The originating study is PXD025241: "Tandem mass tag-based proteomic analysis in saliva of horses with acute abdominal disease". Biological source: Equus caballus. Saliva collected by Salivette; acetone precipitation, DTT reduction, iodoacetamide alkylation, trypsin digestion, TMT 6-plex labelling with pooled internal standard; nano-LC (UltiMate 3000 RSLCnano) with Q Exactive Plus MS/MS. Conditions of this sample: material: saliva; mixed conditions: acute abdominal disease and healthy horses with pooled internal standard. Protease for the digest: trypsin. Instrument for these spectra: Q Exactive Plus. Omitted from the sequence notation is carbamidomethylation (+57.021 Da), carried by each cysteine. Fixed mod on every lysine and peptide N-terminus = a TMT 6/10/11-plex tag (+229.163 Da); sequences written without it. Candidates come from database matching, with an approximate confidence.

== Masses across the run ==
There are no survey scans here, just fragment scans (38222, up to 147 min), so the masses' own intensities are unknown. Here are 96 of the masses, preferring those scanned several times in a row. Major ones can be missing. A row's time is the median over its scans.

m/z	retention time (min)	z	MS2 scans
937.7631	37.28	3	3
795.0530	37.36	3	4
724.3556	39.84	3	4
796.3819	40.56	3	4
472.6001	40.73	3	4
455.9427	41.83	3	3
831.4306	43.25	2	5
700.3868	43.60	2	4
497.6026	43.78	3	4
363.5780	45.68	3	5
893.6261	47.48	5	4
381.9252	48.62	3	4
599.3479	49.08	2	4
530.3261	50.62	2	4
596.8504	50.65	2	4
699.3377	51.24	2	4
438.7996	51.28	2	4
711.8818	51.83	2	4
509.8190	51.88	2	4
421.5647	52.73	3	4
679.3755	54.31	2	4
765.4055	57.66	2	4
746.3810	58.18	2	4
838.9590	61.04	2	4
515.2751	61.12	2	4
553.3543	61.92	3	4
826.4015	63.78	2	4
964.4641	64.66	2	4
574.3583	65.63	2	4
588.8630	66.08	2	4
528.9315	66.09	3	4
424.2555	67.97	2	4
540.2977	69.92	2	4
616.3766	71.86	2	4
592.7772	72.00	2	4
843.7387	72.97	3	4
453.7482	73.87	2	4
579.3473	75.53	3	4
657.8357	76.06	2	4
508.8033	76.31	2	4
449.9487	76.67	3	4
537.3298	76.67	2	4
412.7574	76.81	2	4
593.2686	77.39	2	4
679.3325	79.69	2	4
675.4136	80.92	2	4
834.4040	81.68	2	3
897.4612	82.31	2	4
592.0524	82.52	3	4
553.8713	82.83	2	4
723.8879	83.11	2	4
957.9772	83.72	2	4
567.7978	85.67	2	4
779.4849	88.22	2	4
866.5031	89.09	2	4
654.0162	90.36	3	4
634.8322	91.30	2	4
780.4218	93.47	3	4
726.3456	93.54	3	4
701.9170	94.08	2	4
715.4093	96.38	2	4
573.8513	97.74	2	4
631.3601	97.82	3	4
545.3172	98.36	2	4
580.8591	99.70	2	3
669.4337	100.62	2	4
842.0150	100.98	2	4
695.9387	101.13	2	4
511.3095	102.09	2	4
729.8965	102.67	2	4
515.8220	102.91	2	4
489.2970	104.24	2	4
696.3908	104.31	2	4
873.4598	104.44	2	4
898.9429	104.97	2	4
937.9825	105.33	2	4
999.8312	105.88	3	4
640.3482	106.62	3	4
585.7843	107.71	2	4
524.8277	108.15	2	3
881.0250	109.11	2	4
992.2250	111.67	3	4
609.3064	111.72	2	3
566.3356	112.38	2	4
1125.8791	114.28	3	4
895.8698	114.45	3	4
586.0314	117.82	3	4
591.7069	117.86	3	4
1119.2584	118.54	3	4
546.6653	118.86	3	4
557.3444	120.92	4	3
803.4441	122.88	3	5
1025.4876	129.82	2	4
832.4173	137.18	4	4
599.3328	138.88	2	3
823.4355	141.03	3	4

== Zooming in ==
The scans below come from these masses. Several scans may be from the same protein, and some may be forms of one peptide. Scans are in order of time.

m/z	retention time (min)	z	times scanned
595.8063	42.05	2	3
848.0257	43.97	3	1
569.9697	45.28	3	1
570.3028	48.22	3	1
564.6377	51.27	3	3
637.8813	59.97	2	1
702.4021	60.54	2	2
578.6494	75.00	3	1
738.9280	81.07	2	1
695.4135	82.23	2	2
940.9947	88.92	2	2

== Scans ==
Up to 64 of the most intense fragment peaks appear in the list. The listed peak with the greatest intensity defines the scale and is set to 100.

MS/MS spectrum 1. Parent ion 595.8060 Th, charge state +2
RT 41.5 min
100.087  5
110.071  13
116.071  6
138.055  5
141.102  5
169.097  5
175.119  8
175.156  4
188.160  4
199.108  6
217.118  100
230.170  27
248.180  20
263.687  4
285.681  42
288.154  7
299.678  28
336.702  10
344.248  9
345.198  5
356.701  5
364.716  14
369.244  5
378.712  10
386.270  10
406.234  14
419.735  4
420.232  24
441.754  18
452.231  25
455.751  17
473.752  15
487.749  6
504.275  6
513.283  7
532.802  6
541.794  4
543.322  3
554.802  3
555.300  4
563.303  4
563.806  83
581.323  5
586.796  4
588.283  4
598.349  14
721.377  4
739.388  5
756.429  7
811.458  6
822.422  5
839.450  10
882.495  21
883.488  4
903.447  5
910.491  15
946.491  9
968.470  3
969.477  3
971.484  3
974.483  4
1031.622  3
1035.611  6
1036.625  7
Marked peaks: y2 +PT 217.118 | y3 +A 288.154 | b1 +R 386.270 | b3 +PD 598.349 | b5^2+ +GT 378.712 | b6 +M[+15.9949] 903.447 | b6^2+ 452.231 | b7 +A 974.483 | b7^2+ 487.749 | y2-H2O 199.108 | b3-NH3 581.323 | b5-NH3 739.388 | b6-CH4SO 839.450 | b7-CH4SO 910.491 | a7 946.491 | precursor-CH4SO^2+ 563.806 | precursor-H2O^2+ 586.796 | cleaved tag 230.170
Best candidate: RPDGTM[+15.9949]APT, confident, 99%
Protein: Mucin 5AC, oligomeric mucus/gel-forming (A0A9L0SP35)

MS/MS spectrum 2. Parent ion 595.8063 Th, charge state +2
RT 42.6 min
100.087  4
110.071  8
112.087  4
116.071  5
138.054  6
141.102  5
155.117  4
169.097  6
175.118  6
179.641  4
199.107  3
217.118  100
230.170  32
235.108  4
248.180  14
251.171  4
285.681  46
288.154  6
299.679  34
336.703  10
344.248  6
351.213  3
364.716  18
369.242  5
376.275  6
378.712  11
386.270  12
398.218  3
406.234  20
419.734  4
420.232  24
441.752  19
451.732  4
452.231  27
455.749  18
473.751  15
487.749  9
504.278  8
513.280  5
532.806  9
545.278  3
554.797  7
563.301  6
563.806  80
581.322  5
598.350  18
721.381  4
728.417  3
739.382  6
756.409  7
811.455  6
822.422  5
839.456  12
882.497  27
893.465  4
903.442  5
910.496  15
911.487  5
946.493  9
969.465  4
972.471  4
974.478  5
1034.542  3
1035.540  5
The same precursor as scan 1. The peaks in common include that scan's b3, b5^2+, b6, b6^2+, b7, b7^2+, y2 and y3.
Marked peaks: y2 +PT 217.118 | y3 +A 288.154 | b1 +R 386.270 | b3 +PD 598.350 | b5 +GT 756.409 | b5^2+ 378.712 | b6 +M[+15.9949] 903.442 | b6^2+ 452.231 | b7 +A 974.478 | b7^2+ 487.749 | y2-H2O 199.107 | b3-NH3 581.322 | b5-NH3 739.382 | b6-CH4SO 839.456 | b7-CH4SO 910.496 | a5 728.417 | a7 946.493 | precursor-CH4SO^2+ 563.806 | imm(R-NH3) 112.087 | cleaved tag 230.170
Best candidate: RPDGTM[+15.9949]APT, confident, 98%
Protein: Mucin 5AC, oligomeric mucus/gel-forming (A0A9L0SP35)

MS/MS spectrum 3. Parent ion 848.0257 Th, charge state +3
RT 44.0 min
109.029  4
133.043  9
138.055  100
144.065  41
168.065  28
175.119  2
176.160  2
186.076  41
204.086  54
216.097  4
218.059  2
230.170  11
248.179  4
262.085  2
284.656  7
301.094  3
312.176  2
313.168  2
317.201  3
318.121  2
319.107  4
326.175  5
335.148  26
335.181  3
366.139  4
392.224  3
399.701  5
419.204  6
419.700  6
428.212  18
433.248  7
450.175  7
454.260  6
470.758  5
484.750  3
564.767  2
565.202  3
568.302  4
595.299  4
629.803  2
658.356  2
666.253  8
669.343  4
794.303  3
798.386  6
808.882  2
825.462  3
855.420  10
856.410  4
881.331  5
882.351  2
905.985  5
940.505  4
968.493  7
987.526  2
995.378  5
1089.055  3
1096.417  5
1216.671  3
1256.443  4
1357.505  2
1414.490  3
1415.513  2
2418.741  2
Marked peaks: y1 +R 175.119 | y2 +C 335.148 | y3 +D 450.175 | y4 +D 565.202 | y5 +T 666.253 | y6 +Q 794.303 | y7 +S 881.331 | y8 +N 995.378 | y9 +T 1096.417 | y10 +C 1256.443 | y11 +T 1357.505 | b1 +S 317.201 | b2 +H 454.260 | b3 +N 568.302 | b3^2+ 284.656 | b4 +T 669.343 | b4^2+ 335.181 | b5 +E 798.386 | b5^2+ 399.701 | b6 +G 855.420 | b6^2+ 428.212 | b7 +L 968.493 | b7^2+ 484.750 | b8^2+ +C 564.767 | y2-NH3 318.121 | b4-H2O^2+ 326.175 | b6-H2O^2+ 419.204 | b6-NH3^2+ 419.700 | a7 940.505 | int CGT-H2O 301.094 | int CGT 319.107 | imm(C(cam)) 133.043 | cleaved tag 230.170
Best candidate: SHNTEGLCGTCTNSQTDDCR, confident, 99%
Protein: Mucin 5AC, oligomeric mucus/gel-forming (A0A9L0SP35)

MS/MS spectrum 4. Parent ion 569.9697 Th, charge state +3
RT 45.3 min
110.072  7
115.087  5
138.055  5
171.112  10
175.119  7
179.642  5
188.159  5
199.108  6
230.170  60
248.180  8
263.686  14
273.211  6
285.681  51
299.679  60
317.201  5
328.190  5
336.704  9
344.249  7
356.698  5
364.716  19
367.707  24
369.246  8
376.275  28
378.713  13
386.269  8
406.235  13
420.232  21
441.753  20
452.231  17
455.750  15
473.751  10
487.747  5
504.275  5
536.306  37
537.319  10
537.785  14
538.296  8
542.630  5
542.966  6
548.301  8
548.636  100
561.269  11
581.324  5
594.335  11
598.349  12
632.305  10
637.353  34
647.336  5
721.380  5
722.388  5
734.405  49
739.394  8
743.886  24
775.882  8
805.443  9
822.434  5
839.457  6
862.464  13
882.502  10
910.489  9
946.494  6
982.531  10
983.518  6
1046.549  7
Against scan 2, this peptide measures about 517.29 Da heavier. Shared peaks include scan 2's b1, b3, b5^2+, b6^2+ and b7^2+. Shifted by that mass: that scan's y2 to 734.405 (y4 here), y3 to 805.443 (y5 here).
Marked peaks: y1 +K 376.275 | y2 +C 536.306 | y3 +T 637.353 | y4 +P 734.405 | y4^2+ 367.707 | y5 +A 805.443 | b1 +R 386.269 | b3 +PD 598.349 | b3^2+ 299.679 | b4^2+ +G 328.190 | b5^2+ +T 378.713 | b6^2+ +M[+15.9949] 452.231 | b7^2+ +A 487.747 | y8-CH4SO 1046.549 | b3-NH3 581.324 | b5-NH3 739.394 | b6-CH4SO 839.457 | b7-CH4SO 910.489 | precursor-CH4SO^3+ 548.636 | cleaved tag 230.170
Best candidate: RPDGTM[+15.9949]APTCK, confident, 99%
Protein: Mucin 5AC, oligomeric mucus/gel-forming (A0A9L0SP35)

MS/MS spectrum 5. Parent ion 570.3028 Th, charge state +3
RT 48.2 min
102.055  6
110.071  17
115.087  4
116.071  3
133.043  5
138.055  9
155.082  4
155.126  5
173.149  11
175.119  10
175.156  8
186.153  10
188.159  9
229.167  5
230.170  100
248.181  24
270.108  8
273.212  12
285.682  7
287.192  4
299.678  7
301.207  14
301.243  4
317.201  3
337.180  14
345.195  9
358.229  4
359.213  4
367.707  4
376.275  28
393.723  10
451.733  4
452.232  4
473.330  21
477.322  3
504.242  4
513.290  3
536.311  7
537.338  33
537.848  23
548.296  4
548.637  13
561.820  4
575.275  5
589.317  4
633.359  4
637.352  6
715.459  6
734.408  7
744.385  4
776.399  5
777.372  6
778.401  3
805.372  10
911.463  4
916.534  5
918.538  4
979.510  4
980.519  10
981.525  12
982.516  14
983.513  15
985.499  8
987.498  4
Marked peaks: y1 +K 376.275 | y2 +C 536.311 | y3 +T 637.352 | y4 +P 734.408 | y4^2+ 367.707 | b3^2+ +RPD 299.678 | b6^2+ +GTM[+15.9949] 452.232 | precursor-CH4SO^3+ 548.637 | imm(C(cam)) 133.043 | cleaved tag 230.170
Best candidate: RPDGTM[+15.9949]APTCK at M+1, likely, 70%
Protein: Mucin 5AC, oligomeric mucus/gel-forming (A0A9L0SP35), if the peptide is right

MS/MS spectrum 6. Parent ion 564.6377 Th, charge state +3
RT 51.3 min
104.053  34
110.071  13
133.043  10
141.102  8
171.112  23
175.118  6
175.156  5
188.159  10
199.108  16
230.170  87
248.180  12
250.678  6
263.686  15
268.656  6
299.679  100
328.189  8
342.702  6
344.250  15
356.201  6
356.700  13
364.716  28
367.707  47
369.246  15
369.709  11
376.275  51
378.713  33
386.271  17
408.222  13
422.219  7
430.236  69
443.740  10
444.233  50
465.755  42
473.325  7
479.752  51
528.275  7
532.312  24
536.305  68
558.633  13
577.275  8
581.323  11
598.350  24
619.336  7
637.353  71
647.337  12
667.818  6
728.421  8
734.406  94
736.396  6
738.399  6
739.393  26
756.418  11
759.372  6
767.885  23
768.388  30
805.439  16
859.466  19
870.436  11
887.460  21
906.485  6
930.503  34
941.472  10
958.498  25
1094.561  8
Relative to scan 4, the neutral mass is about 16.00 Da lighter. Recurring here: scan 4's b4^2+, b5^2+, y1, y2, y3, y4, y4^2+ and y5. Shifted by that mass, divided by the ion's charge: that scan's b6^2+ to 444.233, b7^2+ to 479.752.
Marked peaks: y1 +K 376.275 | y2 +C 536.305 | y2^2+ 268.656 | y3 +T 637.353 | y4 +P 734.406 | y4^2+ 367.707 | y5 +A 805.439 | y8 +GTM 1094.561 | b1 +R 386.271 | b3 +PD 598.350 | b3^2+ 299.679 | b4^2+ +G 328.189 | b5 +T 756.418 | b5^2+ 378.713 | b6 +M 887.460 | b6^2+ 444.233 | b7 +A 958.498 | b7^2+ 479.752 | b8^2+ +P 528.275 | b3-NH3 581.323 | b5-NH3 739.393 | b5-H2O^2+ 369.709 | b6-NH3 870.436 | b7-NH3 941.472 | a5 728.421 | a6 859.466 | a7 930.503 | precursor-H2O^3+ 558.633 | int PT-CO 171.112 | int PT 199.108 | imm(M) 104.053 | imm(C(cam)) 133.043 | cleaved tag 230.170
Best candidate: RPDGTMAPTCK, confident, 99%
Protein: Mucin 5AC, oligomeric mucus/gel-forming (A0A9L0SP35)

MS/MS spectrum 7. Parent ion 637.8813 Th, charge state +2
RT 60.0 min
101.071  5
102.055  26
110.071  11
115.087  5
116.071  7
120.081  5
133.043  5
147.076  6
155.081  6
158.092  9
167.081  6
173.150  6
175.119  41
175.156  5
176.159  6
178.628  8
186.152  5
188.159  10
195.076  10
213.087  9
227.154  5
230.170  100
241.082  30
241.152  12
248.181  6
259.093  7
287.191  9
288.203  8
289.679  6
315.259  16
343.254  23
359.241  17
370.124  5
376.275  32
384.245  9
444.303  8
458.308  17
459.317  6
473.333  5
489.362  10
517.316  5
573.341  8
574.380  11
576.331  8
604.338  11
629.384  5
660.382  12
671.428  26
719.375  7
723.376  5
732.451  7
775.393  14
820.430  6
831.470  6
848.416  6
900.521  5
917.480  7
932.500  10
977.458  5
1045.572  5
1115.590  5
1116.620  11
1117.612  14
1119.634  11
Marked peaks: y1 +K 376.275 | y3 +PT 574.380 | y4 +P 671.428 | y5 +C 831.470 | y6 +T 932.500 | b1 +L 343.254 | b2 +T 444.303 | b3 +C 604.338 | y2-H2O 459.317 | a1 315.259 | a3 576.331 | imm(C(cam)) 133.043 | cleaved tag 230.170
Best candidate: LTCPPTK, probable, 95%
Protein: Mucin 5AC, oligomeric mucus/gel-forming (A0A9L0SP35)

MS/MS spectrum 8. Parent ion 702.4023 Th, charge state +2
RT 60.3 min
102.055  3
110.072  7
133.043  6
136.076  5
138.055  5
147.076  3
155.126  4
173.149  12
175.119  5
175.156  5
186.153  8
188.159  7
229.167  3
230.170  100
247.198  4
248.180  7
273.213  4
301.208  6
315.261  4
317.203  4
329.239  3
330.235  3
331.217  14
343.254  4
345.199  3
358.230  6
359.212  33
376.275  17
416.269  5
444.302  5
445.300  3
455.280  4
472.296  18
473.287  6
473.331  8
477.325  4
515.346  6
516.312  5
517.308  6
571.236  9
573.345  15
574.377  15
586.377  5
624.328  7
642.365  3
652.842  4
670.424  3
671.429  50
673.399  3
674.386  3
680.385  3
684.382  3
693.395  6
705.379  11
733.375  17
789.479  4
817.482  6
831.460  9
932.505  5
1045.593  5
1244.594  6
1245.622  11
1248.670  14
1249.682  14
Compared with scan 7, this peptide measures about 129.04 Da heavier. Recurring here: scan 7's y1, y3, y4, y5 and y6. Moved by the same mass: scan 7's b1 to 472.296 (b2 here), b2 to 573.345 (b3 here), b3 to 733.375 (b4 here).
Marked peaks: y1 +K 376.275 | y2 +T 477.325 | y3 +P 574.377 | y4 +P 671.429 | y5 +C 831.460 | y6 +T 932.505 | y7 +L 1045.593 | b1 +E 359.212 | b2 +L 472.296 | b3 +T 573.345 | b4 +C 733.375 | a1 331.217 | a2 444.302 | a4 705.379 | precursor-H2O^2+ 693.395 | imm(E) 102.055 | imm(C(cam)) 133.043 | cleaved tag 230.170
Best candidate: ELTCPPTK, confident, 99%
Protein: Mucin 5AC, oligomeric mucus/gel-forming (A0A9L0SP35)

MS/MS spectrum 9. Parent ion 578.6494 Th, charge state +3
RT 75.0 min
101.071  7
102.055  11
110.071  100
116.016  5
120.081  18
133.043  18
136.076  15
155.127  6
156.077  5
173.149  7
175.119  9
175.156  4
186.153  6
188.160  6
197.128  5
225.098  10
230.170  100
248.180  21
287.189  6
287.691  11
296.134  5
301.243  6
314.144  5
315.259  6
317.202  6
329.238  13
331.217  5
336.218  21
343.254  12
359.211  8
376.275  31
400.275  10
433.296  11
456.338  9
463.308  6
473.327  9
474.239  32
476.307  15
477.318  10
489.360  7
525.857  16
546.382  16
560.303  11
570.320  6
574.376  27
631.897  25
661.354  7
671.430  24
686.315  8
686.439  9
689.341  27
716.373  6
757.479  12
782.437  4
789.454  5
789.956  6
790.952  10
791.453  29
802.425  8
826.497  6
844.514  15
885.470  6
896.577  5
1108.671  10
Against scan 8, this peptide measures about 330.14 Da heavier. Shared peaks include scan 8's y1, y2, y3 and y4. Moved by the same mass: scan 8's b1 to 689.341 (b4 here), b2 to 802.425 (b5 here).
Marked peaks: y1 +K 376.275 | y2 +T 477.318 | y3 +P 574.376 | y3^2+ 287.691 | y4 +P 671.430 | y4^2+ 336.218 | b1 +G 287.189 | b2 +L 400.275 | b3 +C 560.303 | b4 +E 689.341 | b5 +L 802.425 | b6-H2O 885.470 | a4 661.354 | imm(E) 102.055 | imm(C(cam)) 133.043 | cleaved tag 230.170
Best candidate: GLCELTCPPTK, confident, 99%
Protein: Mucin 5AC, oligomeric mucus/gel-forming (A0A9L0SP35)

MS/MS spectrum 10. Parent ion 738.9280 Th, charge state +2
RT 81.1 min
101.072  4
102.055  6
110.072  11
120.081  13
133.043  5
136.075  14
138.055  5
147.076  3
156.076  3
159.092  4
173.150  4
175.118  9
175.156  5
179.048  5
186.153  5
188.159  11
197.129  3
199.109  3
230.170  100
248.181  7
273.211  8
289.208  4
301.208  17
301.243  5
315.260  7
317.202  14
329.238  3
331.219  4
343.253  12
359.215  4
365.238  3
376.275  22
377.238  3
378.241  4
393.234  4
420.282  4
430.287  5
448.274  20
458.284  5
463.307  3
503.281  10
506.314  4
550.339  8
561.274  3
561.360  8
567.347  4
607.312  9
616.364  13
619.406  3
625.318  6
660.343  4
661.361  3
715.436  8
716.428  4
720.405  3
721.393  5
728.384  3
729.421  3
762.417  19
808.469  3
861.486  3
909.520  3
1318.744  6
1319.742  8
Marked peaks: y1 +K 376.275 | y2 +S 463.307 | y3 +S 550.339 | y5 +PD 762.417 | y6 +V 861.486 | b1 +S 317.202 | b2 +W 503.281 | b3 +L 616.364 | b4 +V 715.436 | a1 289.208 | imm(W) 159.092 | cleaved tag 230.170
Best candidate: SWLVPDSSK, confident, 99%
Protein: Mucin 5AC, oligomeric mucus/gel-forming (A0A9L0SP35)

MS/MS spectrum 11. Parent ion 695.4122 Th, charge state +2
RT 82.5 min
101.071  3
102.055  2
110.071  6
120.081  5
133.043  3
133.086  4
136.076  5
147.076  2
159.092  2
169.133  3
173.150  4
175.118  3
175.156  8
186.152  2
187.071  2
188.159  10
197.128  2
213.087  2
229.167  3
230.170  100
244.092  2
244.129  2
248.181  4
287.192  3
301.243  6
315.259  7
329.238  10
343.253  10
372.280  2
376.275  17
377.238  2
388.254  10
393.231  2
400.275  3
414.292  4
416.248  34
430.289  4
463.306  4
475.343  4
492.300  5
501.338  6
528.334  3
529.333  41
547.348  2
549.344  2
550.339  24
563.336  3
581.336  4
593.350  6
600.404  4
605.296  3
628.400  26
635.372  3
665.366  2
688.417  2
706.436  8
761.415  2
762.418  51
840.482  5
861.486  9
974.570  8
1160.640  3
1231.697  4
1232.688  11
Against scan 10, the neutral mass is about 87.03 Da lighter. The peaks in common include scan 10's y1, y2, y3, y5 and y6. Shifted by that mass: scan 10's b2 to 416.248 (b1 here), b3 to 529.333 (b2 here), b4 to 628.400 (b3 here).
Marked peaks: y1 +K 376.275 | y2 +S 463.306 | y3 +S 550.339 | y4 +D 665.366 | y5 +P 762.418 | y6 +V 861.486 | y7 +L 974.570 | b1 +W 416.248 | b2 +L 529.333 | b3 +V 628.400 | b5 +PD 840.482 | a1 388.254 | a2 501.338 | a3 600.404 | int VP-CO 169.133 | int VP 197.128 | int PD 213.087 | imm(W) 159.092 | cleaved tag 230.170
Best candidate: WLVPDSSK, confident, 99%
Protein: Mucin 5AC, oligomeric mucus/gel-forming (A0A9L0SP35)

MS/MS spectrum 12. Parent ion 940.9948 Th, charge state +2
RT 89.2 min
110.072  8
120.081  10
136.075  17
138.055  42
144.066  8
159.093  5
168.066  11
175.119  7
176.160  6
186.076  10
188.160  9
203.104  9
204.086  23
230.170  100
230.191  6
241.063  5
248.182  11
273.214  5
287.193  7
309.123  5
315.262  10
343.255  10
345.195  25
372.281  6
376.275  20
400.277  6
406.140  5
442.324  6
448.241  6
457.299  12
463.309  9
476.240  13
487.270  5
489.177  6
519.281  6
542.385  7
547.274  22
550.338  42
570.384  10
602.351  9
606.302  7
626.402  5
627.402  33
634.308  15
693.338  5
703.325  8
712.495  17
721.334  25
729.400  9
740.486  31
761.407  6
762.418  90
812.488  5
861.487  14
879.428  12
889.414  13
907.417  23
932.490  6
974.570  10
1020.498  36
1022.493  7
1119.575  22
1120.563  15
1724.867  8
Against scan 10, this peptide measures about 404.13 Da heavier. The peaks in common include scan 10's y1, y2, y3, y5 and y6. Shifted by that mass: that scan's b1 to 721.334 (b5 here), b2 to 907.417 (b6 here), b3 to 1020.498 (b7 here), b4 to 1119.575 (b8 here).
Marked peaks: y1 +K 376.275 | y2 +S 463.309 | y3 +S 550.338 | y5 +PD 762.418 | y6 +V 861.487 | y7 +L 974.570 | b1 +D 345.195 | b2 +M 476.240 | b3 +A 547.274 | b4 +S 634.308 | b5 +S 721.334 | b6 +W 907.417 | b7 +L 1020.498 | b8 +V 1119.575 | b5-H2O 703.325 | b6-H2O 889.414 | a2 448.241 | a3 519.281 | a6 879.428 | precursor-NH3^2+ 932.490 | imm(W) 159.093 | cleaved tag 230.170
Best candidate: DMASSWLVPDSSK, confident, 99%
Protein: Mucin 5AC, oligomeric mucus/gel-forming (A0A9L0SP35)

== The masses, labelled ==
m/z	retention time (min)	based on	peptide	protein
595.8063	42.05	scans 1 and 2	RPDGTM[+15.9949]APT	Mucin 5AC, oligomeric mucus/gel-forming (A0A9L0SP35)
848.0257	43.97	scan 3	SHNTEGLCGTCTNSQTDDCR	Mucin 5AC, oligomeric mucus/gel-forming (A0A9L0SP35)
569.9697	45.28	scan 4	RPDGTM[+15.9949]APTCK	Mucin 5AC, oligomeric mucus/gel-forming (A0A9L0SP35)
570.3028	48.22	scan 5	RPDGTM[+15.9949]APTCK at M+1 (uncertain)	Mucin 5AC, oligomeric mucus/gel-forming (A0A9L0SP35), if the peptide is right
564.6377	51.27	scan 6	RPDGTMAPTCK	Mucin 5AC, oligomeric mucus/gel-forming (A0A9L0SP35)
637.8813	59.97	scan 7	LTCPPTK	Mucin 5AC, oligomeric mucus/gel-forming (A0A9L0SP35)
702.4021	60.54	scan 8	ELTCPPTK	Mucin 5AC, oligomeric mucus/gel-forming (A0A9L0SP35)
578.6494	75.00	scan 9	GLCELTCPPTK	Mucin 5AC, oligomeric mucus/gel-forming (A0A9L0SP35)
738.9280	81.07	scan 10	SWLVPDSSK	Mucin 5AC, oligomeric mucus/gel-forming (A0A9L0SP35)
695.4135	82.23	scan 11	WLVPDSSK	Mucin 5AC, oligomeric mucus/gel-forming (A0A9L0SP35)
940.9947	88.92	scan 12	DMASSWLVPDSSK	Mucin 5AC, oligomeric mucus/gel-forming (A0A9L0SP35)

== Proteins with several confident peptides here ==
- Scans 1, 2, 3, 4, 6, 7, 8, 9, 10, 11 and 12: 9 peptides of Mucin 5AC, oligomeric mucus/gel-forming (A0A9L0SP35). These scans cover residues 974-1017 and 1111-1121 of its 1516 residues. Scan 5 may belong here too.